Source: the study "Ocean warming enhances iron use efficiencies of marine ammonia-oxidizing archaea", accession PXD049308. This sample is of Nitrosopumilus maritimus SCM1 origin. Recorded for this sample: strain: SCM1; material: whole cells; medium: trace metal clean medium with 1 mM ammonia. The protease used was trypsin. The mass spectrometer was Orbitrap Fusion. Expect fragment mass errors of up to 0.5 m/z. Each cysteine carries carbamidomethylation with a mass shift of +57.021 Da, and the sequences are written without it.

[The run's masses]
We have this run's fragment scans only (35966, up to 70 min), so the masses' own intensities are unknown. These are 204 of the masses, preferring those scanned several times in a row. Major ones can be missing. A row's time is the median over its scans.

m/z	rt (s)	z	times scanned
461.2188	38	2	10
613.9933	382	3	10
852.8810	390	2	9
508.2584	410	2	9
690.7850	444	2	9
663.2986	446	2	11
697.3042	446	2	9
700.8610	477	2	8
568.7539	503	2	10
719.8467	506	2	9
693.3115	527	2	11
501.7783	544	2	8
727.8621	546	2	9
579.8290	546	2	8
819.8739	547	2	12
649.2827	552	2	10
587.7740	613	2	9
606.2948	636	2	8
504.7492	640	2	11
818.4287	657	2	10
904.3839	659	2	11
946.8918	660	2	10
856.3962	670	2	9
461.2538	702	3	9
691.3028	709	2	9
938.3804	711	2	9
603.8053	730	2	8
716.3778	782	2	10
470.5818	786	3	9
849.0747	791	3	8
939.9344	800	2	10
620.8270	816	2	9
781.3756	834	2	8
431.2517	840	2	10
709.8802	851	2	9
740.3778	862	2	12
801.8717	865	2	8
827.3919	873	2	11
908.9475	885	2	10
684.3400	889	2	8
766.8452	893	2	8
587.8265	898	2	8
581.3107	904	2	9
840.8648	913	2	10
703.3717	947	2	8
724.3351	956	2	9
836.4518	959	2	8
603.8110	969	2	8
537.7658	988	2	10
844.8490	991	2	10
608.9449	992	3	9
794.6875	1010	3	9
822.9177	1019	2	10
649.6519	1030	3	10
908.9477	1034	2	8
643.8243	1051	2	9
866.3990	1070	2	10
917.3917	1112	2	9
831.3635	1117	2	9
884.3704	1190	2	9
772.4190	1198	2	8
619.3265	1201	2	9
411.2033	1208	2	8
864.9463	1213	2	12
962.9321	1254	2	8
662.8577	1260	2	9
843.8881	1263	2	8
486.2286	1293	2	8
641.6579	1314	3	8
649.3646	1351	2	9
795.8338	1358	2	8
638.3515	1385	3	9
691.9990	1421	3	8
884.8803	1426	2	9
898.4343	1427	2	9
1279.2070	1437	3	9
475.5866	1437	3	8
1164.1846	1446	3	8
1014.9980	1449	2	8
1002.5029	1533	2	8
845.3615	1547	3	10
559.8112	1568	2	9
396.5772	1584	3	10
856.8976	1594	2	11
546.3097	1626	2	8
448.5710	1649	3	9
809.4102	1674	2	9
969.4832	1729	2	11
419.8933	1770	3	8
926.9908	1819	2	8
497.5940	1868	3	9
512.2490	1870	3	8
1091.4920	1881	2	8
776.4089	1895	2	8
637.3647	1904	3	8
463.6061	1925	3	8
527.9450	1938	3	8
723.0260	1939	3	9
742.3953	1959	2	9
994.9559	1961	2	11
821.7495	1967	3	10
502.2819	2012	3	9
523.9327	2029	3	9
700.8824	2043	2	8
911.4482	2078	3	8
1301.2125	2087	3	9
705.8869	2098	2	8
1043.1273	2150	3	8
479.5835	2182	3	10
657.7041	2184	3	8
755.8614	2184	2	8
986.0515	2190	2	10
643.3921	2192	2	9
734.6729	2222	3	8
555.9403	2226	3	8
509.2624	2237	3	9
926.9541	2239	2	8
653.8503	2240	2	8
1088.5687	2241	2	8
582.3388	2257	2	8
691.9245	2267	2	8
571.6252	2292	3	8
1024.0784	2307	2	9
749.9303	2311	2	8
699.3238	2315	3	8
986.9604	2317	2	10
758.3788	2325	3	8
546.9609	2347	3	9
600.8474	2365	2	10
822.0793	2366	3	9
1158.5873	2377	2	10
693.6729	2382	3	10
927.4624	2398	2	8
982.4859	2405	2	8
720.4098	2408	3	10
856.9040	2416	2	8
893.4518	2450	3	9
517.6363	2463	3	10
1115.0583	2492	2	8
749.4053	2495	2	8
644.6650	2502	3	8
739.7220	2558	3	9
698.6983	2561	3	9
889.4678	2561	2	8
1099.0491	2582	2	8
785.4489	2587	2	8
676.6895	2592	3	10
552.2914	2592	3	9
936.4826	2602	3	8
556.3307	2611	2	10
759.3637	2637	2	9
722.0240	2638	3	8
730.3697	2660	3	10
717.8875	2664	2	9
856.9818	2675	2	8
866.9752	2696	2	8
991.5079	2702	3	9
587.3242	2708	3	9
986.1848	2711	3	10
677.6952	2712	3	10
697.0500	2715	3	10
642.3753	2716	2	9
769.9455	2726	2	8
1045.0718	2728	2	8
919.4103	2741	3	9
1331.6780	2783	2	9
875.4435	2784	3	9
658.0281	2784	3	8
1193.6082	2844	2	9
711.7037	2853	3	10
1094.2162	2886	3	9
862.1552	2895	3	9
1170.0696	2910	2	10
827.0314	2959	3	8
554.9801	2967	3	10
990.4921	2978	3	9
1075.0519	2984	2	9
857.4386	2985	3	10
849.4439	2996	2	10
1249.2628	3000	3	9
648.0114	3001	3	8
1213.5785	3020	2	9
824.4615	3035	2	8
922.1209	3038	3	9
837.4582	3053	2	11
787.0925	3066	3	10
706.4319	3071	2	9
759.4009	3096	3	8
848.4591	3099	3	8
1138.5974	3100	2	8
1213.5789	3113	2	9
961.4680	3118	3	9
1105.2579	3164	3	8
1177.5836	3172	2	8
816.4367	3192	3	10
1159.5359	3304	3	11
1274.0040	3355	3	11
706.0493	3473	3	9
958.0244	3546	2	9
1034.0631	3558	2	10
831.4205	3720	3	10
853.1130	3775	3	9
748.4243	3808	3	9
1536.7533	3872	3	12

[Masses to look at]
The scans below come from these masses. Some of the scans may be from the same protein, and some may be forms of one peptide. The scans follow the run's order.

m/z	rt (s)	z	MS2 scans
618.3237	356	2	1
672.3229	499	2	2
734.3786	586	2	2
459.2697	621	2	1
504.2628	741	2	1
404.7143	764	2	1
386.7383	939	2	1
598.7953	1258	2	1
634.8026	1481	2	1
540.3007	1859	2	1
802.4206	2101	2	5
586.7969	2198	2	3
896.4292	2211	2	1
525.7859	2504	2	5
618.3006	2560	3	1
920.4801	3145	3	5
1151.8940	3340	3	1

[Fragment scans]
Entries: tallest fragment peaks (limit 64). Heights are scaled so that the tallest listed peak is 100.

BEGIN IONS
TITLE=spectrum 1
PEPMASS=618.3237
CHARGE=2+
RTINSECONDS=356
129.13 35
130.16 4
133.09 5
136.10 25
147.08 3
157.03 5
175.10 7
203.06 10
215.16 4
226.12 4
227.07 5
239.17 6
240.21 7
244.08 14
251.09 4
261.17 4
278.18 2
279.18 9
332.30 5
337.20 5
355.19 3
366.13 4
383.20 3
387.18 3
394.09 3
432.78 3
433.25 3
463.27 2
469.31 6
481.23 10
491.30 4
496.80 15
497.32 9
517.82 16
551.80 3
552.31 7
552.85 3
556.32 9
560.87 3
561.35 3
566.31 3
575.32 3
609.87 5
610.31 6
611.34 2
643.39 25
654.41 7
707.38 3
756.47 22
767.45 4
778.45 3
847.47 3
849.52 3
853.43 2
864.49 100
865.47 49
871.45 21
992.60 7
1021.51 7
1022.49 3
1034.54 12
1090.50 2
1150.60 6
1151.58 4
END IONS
Fragment assignments: 136.10: immonium Y | 175.10: y1 | 226.12: b2-H2O | 227.07: b2-NH3 | 244.08: b2 | 355.19: b3-NH3 | 432.78: y7(2+) | 469.31: b4 | 491.30: y4 | 496.80: y8(2+) | 560.87: y9(2+) | 654.41: y5 | 767.45: y6 | 847.47: y7-NH3 | 864.49: y7 | 865.47: y7+i | 992.60: y8
Peptide: DQKPLYTQSR 0.99

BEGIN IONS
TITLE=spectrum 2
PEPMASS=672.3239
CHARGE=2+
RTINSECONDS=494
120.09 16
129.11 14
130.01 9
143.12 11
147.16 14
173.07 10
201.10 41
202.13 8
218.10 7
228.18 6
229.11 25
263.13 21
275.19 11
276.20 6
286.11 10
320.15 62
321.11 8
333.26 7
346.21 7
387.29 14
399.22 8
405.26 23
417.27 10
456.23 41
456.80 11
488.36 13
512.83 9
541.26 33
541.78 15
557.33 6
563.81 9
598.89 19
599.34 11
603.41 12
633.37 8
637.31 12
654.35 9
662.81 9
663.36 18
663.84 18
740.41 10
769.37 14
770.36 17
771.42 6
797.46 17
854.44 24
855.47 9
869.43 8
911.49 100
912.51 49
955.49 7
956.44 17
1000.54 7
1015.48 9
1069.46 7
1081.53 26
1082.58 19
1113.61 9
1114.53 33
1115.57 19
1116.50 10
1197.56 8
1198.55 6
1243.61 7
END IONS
Fragment assignments: 129.11: y1-H2O | 147.16: y1 | 218.10: y2 | 263.13: b2 | 275.19: y3 | 320.15: b3 | 346.21: y4 | 405.26: a4 | 417.27: y5 | 456.23: y11(2+) | 488.36: y6 | 512.83: y12(2+) | 541.26: y13(2+) | 563.81: b13(2+) | 598.89: y14(2+) | 603.41: y7 | 663.36: p-H2O(2+) | 740.41: y8 | 797.46: y9 | 854.44: y10 | 855.47: y10+i | 911.49: y11 | 912.51: y11+i | 1069.46: b12 | 1081.53: y13 | 1082.58: y13+i | 1197.56: b14 | 1198.55: b14+i
Peptide: FDGIGGGHDAAAGAK 0.99

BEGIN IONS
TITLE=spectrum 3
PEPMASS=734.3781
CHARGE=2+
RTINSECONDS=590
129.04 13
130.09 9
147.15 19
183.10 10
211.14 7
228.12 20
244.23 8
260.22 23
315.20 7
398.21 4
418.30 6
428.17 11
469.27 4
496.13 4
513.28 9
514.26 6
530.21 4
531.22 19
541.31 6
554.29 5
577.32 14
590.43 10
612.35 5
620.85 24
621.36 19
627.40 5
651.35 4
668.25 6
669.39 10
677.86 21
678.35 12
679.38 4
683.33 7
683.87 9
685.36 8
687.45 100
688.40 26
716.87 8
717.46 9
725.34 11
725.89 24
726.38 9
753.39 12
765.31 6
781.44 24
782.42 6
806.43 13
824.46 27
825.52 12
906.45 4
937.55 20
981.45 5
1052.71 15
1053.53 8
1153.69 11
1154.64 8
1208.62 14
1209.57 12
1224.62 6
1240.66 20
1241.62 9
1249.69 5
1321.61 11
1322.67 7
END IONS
Fragment assignments: 147.15: y1 | 211.14: b2-NH3 | 228.12: b2 | 260.22: y2 | 315.20: b3 | 398.21: b4-H2O | 469.27: y8(2+) | 513.28: b5-H2O | 531.22: b5 | 577.32: y10(2+) | 590.43: y5 | 620.85: y11(2+) | 627.40: b6-NH3 | 677.86: y12(2+) | 687.45: y6 | 688.40: y6+i | 725.34: p-H2O(2+) | 753.39: a7 | 781.44: b7 | 782.42: b7+i | 806.43: y7-H2O | 824.46: y7 | 825.52: y7+i | 937.55: y8 | 1052.71: y9 | 1053.53: y9+i | 1153.69: y10 | 1154.64: y10+i | 1208.62: b11 | 1209.57: b11+i | 1240.66: y11 | 1241.62: y11+i | 1321.61: b12 | 1322.67: b12+i
Peptide: LNSTDIHPNSEIK 0.99

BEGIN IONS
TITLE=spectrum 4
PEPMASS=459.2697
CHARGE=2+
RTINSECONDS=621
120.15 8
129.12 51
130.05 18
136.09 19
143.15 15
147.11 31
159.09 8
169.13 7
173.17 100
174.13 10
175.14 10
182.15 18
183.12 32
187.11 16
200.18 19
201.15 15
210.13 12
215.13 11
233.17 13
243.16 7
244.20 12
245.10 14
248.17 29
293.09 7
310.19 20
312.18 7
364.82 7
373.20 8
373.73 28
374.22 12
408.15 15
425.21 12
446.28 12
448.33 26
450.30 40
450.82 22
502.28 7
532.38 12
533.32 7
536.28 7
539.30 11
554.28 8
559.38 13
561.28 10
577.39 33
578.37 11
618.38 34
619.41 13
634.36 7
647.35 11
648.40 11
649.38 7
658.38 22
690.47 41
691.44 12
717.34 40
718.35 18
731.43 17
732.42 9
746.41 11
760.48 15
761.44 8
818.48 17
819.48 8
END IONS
Fragment assignments: 129.12: y1-H2O | 147.11: y1 | 200.18: a2 | 210.13: b2-H2O | 248.17: y2 | 448.33: y4 | 450.30: p-H2O(2+) | 539.30: b5-H2O | 559.38: y5-H2O | 577.39: y5 | 578.37: y5+i | 690.47: y6 | 691.44: y6+i
Peptide: QVIESITK 0.95

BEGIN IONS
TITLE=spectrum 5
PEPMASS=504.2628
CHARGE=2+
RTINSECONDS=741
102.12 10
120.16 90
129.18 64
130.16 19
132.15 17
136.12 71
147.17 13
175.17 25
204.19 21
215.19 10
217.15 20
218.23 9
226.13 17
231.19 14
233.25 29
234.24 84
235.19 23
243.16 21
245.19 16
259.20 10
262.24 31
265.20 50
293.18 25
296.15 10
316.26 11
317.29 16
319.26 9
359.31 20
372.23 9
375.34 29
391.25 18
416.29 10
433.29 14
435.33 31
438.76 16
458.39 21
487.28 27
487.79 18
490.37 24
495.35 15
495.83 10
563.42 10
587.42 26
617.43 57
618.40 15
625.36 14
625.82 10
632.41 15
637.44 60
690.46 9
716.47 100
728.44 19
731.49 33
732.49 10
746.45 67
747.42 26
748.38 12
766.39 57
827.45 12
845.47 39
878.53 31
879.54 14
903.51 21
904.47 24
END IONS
Fragment assignments: 120.16: immonium F | 129.18: y1-H2O | 147.17: y1 | 217.15: y4(2+) | 234.24: a2 | 245.19: b2-NH3 | 262.24: b2 | 319.26: y3 | 391.25: b3 | 416.29: y4-NH3 | 433.29: y4 | 487.28: b4-NH3 or y5-NH3 | 495.35: p-H2O(2+) | 617.43: y6 | 618.40: y6+i | 728.44: y7-H2O | 746.45: y7 | 747.42: y7+i
Peptide: NFEIANTAK 0.99

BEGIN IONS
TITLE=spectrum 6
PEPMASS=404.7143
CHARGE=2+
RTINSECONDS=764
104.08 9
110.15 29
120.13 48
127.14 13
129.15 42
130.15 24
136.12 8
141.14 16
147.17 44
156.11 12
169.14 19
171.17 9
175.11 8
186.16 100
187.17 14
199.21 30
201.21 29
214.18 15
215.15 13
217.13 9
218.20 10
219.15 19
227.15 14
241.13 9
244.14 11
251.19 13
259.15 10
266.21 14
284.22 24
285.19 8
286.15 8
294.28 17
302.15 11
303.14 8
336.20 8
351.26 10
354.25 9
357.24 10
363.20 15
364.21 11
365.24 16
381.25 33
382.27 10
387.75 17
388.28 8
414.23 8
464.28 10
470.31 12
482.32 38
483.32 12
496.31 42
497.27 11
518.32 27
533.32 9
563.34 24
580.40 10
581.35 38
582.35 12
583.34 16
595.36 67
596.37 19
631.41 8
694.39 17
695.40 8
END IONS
Fragment assignments: 120.13: immonium F | 129.15: y1-H2O | 147.17: y1 | 186.16: a2 | 214.18: b2 | 294.28: y2 | 363.20: y3-H2O | 381.25: y3 | 382.27: y3+i | 496.31: y4 | 595.36: y5 | 596.37: y5+i | 694.39: y6 | 695.40: y6+i
Peptide: NVVDSFK 0.99

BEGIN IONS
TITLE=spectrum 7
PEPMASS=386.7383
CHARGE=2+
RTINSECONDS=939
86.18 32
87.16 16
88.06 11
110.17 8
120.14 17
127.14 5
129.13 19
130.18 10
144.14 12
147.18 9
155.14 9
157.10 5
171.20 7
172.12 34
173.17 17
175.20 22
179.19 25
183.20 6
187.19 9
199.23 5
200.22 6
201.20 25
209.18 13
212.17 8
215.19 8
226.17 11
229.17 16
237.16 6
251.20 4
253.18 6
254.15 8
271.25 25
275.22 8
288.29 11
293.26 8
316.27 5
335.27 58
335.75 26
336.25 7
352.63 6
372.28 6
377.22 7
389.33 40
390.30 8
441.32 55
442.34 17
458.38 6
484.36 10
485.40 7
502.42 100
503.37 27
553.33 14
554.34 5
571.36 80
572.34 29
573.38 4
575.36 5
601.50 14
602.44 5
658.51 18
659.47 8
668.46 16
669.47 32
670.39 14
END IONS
Fragment assignments: 86.18: immonium L/I | 144.14: a2 | 155.14: b2-NH3 | 157.10: y1-H2O | 172.12: b2 | 175.20: y1 | 253.18: b3-H2O | 254.15: b3-NH3 | 271.25: b3 | 288.29: y2 | 372.28: y3-NH3 | 389.33: y3 | 390.30: y3+i | 484.36: y4-H2O | 502.42: y4 | 503.37: y4+i | 601.50: y5 | 602.44: y5+i | 658.51: y6 | 659.47: y6+i
Peptide: NGVLTLR 0.99

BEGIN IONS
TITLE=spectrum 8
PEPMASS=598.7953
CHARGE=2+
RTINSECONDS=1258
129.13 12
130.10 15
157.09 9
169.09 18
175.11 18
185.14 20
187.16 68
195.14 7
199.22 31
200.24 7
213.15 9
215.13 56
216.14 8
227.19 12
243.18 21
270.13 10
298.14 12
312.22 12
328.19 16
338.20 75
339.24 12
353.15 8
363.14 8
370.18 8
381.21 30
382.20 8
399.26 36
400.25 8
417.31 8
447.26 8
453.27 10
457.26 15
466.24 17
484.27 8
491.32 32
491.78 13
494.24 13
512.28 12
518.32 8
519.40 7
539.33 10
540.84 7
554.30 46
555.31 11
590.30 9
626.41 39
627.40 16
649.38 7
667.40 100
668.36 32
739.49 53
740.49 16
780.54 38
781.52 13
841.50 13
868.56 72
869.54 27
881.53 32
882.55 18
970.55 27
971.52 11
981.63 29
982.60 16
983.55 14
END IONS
Fragment assignments: 157.09: y1-H2O | 169.09: b2-H2O | 175.11: y1 | 187.16: b2 | 298.14: b3-H2O | 338.20: y2 | 399.26: b4-H2O | 400.25: b4-H2O+i | 417.31: b4 | 453.27: y3 | 512.28: b5-H2O | 554.30: y4 | 555.31: y4+i | 649.38: y5-H2O | 667.40: y5 | 668.36: y5+i | 780.54: y6 | 781.52: y6+i | 841.50: b8-H2O | 881.53: y7 | 882.55: y7+i
Peptide: EGETILTDYR 0.99

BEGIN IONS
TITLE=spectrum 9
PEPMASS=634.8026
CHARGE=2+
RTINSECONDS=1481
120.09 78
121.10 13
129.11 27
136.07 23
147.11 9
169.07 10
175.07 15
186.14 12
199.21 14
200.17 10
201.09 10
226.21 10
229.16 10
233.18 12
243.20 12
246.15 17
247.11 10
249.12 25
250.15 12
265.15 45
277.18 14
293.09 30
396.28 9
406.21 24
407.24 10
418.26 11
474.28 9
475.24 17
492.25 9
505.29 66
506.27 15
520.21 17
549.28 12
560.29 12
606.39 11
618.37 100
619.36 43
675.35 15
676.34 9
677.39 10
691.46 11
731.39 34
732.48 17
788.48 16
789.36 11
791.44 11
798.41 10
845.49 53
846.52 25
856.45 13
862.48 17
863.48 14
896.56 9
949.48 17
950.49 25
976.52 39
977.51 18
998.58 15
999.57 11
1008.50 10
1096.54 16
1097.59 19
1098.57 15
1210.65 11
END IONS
Fragment assignments: 136.07: immonium Y | 175.07: y1 | 265.15: a2 | 293.09: b2 | 396.28: a3 | 406.21: b3-H2O | 418.26: y3 | 505.29: y4 | 506.27: y4+i | 520.21: b4-H2O | 618.37: y5 | 619.36: y5+i | 731.39: y6 | 732.48: y6+i | 845.49: y7 | 846.52: y7+i | 976.52: y8 | 977.51: y8+i
Peptide: EYMNILSNER 0.99

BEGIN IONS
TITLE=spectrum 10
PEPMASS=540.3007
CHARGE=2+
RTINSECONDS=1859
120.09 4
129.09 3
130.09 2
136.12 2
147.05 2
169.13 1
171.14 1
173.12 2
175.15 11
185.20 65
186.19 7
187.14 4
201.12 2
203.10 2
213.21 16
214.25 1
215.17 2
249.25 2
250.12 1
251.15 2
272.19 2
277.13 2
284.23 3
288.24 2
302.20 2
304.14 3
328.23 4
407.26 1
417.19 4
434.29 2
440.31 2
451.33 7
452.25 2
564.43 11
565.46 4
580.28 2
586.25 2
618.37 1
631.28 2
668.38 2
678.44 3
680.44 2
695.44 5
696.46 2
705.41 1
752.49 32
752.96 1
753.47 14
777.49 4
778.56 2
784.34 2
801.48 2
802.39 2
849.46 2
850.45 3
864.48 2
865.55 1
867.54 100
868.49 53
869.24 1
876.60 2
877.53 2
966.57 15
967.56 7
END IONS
Fragment assignments: 136.12: immonium Y | 175.15: y1 | 185.20: a2 | 213.21: b2 | 288.24: y2 | 328.23: b3 | 451.33: y3 | 452.25: y3+i | 564.43: y4 | 565.46: y4+i | 678.44: y5-NH3 | 695.44: y5 | 696.46: y5+i | 752.49: y6 | 849.46: y7-H2O | 850.45: y7-NH3 | 867.54: y7 | 868.49: y7+i | 877.53: a8 | 966.57: y8 | 967.56: y8+i
Peptide: LVDGMLYIR 0.99

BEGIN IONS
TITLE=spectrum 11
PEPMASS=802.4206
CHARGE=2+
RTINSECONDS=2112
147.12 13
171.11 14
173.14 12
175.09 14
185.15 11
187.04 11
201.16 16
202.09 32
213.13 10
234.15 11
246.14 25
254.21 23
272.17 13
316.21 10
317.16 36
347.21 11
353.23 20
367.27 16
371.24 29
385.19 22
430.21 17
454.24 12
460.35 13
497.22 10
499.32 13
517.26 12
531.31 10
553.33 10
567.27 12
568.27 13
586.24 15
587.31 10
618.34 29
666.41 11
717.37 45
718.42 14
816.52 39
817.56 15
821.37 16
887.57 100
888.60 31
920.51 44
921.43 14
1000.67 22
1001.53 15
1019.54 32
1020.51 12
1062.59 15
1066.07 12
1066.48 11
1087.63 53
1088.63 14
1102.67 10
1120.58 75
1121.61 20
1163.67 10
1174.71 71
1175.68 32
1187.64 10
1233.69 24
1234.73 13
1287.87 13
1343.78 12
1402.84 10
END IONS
Fragment assignments: 175.09: y1 | 185.15: b2-NH3 | 202.09: b2 | 272.17: y2-H2O | 317.16: b3 | 347.21: y3 | 430.21: b4 | 460.35: y4 | 499.32: b5-H2O | 517.26: b5 | 531.31: y5 | 586.24: b6-H2O | 618.34: y6 | 717.37: b7 or y7 | 816.52: y8 | 817.56: y8+i | 887.57: y9 | 888.60: y9+i | 1000.67: y10 | 1001.53: y10+i | 1087.63: y11 | 1088.63: y11+i | 1174.71: y12 | 1175.68: y12+i | 1287.87: y13 | 1402.84: y14
Peptide: NSDLSSIAVVSALGDR 0.99

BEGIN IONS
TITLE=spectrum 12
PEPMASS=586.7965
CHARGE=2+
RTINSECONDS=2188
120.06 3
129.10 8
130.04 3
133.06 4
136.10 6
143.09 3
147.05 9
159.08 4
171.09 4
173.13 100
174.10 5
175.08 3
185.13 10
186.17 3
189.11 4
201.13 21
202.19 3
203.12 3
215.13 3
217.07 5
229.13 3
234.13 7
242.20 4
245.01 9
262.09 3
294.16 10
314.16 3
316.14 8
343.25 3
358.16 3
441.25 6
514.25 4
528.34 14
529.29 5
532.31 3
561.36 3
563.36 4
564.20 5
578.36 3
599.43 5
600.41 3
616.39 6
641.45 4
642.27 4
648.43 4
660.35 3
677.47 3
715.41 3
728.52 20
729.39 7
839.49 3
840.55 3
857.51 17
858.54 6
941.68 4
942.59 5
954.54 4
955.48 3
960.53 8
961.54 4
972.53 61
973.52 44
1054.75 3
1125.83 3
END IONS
Fragment assignments: 120.06: immonium F | 129.10: y1-H2O | 147.05: y1 | 173.13: a2 | 201.13: b2 | 294.16: y2 | 316.14: b3 | 441.25: y3 | 514.25: b5-H2O | 528.34: y4 | 529.29: y4+i | 532.31: b5 | 641.45: y5 | 728.52: y6 | 729.39: y6+i | 839.49: y7-H2O | 857.51: y7 | 858.54: y7+i | 954.54: y8-H2O | 972.53: y8 | 973.52: y8+i
Peptide: SLDESLSFFK 0.99

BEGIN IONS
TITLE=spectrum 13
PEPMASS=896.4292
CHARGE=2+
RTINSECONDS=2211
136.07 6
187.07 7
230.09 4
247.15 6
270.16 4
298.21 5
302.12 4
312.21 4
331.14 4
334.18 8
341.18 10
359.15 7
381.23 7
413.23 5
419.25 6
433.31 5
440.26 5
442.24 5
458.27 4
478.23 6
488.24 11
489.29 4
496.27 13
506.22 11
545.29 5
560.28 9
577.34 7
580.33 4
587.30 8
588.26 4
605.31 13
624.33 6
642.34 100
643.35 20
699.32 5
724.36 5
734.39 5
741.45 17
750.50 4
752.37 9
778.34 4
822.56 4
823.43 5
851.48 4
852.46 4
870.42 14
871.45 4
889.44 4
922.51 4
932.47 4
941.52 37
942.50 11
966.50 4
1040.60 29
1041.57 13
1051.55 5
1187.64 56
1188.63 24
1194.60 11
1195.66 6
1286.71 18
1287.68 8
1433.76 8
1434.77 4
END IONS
Fragment assignments: 230.09: b3 | 331.14: a4 | 341.18: b4-H2O | 359.15: b4 | 478.23: a5 | 488.24: y4 or b5-H2O | 506.22: b5 | 545.29: y5 | 577.34: a6 | 587.30: b6-H2O | 605.31: b6 | 624.33: y6-H2O | 642.34: y6 | 643.35: y6+i | 734.39: b7-H2O | 741.45: y7 | 752.37: b7 | 823.43: a8 | 851.48: b8 | 870.42: y8 | 871.45: y8+i | 922.51: b9 | 941.52: y9 | 942.50: y9+i | 1040.60: y10 | 1041.57: y10+i | 1051.55: b10 | 1187.64: y11 | 1188.63: y11+i | 1286.71: y12 | 1287.68: y12+i | 1433.76: y13 | 1434.77: y13+i
Peptide: GDGEFVFVAEVPGPEDK 0.99

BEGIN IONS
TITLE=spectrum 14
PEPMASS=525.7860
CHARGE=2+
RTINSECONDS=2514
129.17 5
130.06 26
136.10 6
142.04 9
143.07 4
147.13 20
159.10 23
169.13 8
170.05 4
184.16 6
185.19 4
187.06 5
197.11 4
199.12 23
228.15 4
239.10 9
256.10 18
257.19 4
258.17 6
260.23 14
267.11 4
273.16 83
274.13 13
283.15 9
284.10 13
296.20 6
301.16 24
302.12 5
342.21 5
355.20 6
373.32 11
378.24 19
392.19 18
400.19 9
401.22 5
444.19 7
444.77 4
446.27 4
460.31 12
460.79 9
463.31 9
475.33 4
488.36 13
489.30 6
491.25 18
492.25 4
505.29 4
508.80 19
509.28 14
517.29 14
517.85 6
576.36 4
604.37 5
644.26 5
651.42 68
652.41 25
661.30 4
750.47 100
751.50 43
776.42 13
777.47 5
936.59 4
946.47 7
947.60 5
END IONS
Fragment assignments: 129.17: y1-H2O | 130.06: y1-NH3 | 136.10: immonium Y | 147.13: y1 | 159.10: immonium W | 260.23: y2 | 273.16: a2 | 283.15: b2-H2O | 284.10: b2-NH3 | 301.16: b2 | 373.32: y3 | 400.19: b3 | 488.36: y4 | 651.42: y5 | 652.41: y5+i | 661.30: b5-NH3 | 750.47: y6 | 751.50: y6+i | 936.59: y7
Peptide: NWVYDLIK 0.99

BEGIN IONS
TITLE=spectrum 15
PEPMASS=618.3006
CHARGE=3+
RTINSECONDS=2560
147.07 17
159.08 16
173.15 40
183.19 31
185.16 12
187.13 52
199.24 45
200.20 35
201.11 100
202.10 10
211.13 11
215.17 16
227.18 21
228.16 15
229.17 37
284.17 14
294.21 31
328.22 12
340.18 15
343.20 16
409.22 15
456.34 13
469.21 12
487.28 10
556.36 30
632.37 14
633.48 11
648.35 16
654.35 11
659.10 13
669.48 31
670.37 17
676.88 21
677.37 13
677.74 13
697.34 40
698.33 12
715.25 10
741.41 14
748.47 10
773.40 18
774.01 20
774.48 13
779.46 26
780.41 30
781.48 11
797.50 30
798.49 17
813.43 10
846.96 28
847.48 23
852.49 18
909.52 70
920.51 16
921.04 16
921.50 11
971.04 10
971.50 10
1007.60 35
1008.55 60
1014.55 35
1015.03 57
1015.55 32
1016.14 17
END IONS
Fragment assignments: 147.07: y1 | 201.11: a2 | 211.13: b2-H2O | 229.17: b2 | 294.21: y2 | 409.22: y3 | 556.36: y4 | 669.48: y5 | 670.37: y5+i | 779.46: y6-H2O | 780.41: b14(2+) or y6-NH3 | 797.50: y6 | 798.49: y6+i
Peptide: EVPIEGANDMQIFDFK 0.90

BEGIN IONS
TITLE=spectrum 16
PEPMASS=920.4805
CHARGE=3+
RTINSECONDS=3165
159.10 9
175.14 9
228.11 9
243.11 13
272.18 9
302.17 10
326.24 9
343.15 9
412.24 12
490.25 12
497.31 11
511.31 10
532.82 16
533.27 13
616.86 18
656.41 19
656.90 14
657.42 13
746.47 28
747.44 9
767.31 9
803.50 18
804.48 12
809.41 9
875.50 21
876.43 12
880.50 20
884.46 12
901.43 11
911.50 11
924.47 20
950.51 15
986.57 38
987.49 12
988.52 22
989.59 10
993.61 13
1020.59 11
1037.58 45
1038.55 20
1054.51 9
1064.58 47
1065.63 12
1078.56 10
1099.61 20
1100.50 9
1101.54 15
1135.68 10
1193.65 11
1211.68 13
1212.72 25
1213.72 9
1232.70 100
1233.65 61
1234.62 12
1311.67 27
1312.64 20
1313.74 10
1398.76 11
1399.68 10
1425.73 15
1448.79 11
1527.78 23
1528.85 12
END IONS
Fragment assignments: 159.10: immonium W | 175.14: y1 | 243.11: b4(2+) | 272.18: y2-NH3 | 497.31: b9(2+) | 532.82: b10(2+) | 616.86: y10(2+) | 656.90: b12(2+) | 746.47: y6 | 747.44: y6+i | 809.41: b7 | 875.50: y7 | 876.43: y7+i | 880.50: b8 | 988.52: y8 | 989.59: y8+i | 993.61: b9 | 1064.58: b10 | 1065.63: b10+i | 1135.68: y9 | 1193.65: b11-H2O | 1211.68: b11 | 1232.70: y10 | 1233.65: y10+i | 1527.78: b14 | 1528.85: b14+i
Peptide: ETRPLPDALAFTSQPFIEGLTWNR 0.99

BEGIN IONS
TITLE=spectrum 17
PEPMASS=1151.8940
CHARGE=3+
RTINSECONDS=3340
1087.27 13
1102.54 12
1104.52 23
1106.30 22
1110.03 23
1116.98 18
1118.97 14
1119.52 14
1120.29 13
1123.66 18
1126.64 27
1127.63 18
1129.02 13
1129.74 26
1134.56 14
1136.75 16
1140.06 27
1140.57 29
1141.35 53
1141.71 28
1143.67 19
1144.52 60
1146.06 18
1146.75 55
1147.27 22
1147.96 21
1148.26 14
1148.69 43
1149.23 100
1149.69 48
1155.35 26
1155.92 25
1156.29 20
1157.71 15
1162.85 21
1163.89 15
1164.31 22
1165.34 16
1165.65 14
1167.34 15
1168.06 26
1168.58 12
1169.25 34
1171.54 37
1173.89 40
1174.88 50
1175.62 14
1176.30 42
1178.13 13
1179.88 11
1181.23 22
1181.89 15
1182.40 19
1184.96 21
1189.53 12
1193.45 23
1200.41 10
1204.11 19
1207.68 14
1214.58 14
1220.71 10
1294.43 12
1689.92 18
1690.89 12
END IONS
Fragment assignments: 1689.92: y17 | 1690.89: y17+i
Peptide: ISESETCVMVNGEDIVPETMTGTISSLIAGSPK as its M+1 isotope 0.25

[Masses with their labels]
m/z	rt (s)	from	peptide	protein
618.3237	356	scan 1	DQKPLYTQSR	Hsp20/alpha crystallin family protein (A9A3P0)
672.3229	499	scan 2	FDGIGGGHDAAAGAK	Phosphoesterase DHHA1 (A9A4V1)
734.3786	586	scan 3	LNSTDIHPNSEIK	Uncharacterized protein (A9A4Y3)
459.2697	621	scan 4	QVIESITK	Phosphoesterase DHHA1 (A9A4V1)
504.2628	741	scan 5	NFEIANTAK	Phosphoesterase DHHA1 (A9A4V1)
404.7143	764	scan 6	NVVDSFK	Phosphoesterase DHHA1 (A9A4V1)
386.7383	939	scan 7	NGVLTLR	Hsp20/alpha crystallin family protein (A9A3P0)
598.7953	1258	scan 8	EGETILTDYR	Phosphoesterase DHHA1 (A9A4V1)
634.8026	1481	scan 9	EYMNILSNER	Phosphoesterase DHHA1 (A9A4V1)
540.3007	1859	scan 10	LVDGMLYIR	Hsp20/alpha crystallin family protein (A9A3P0)
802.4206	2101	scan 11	NSDLSSIAVVSALGDR	Phosphoesterase DHHA1 (A9A4V1)
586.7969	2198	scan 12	SLDESLSFFK	Phosphoesterase DHHA1 (A9A4V1)
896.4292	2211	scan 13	GDGEFVFVAEVPGPEDK	Hsp20/alpha crystallin family protein (A9A3P0)
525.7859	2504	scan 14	NWVYDLIK	Hsp20/alpha crystallin family protein (A9A3P0)
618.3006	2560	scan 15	EVPIEGANDMQIFDFK	Hsp20/alpha crystallin family protein (A9A3P0)
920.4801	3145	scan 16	ETRPLPDALAFTSQPFIEGLTWNR	Phosphoesterase DHHA1 (A9A4V1)
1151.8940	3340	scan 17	ISESETCVMVNGEDIVPETMTGTISSLIAGSPK as its M+1 isotope (only a guess)	Phosphoesterase DHHA1 (A9A4V1), if the peptide is right

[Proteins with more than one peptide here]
- Scans 1, 7, 10, 13, 14 and 15: 6 peptides of Hsp20/alpha crystallin family protein (Nmar_1406, A9A3P0). These scans cover residues 84-93, 99-123, 128-136, 144-159 and 162-168 of its 170 residues.
- Scans 2, 4, 5, 6, 8, 9, 11, 12 and 16: 9 peptides of Phosphoesterase DHHA1 (Nmar_1509, A9A4V1). These scans cover residues 4-13, 65-71, 148-163, 176-184, 201-224, 257-264, 330-339, 344-353 and 432-446 of its 473 residues. Scan 17 may belong here too.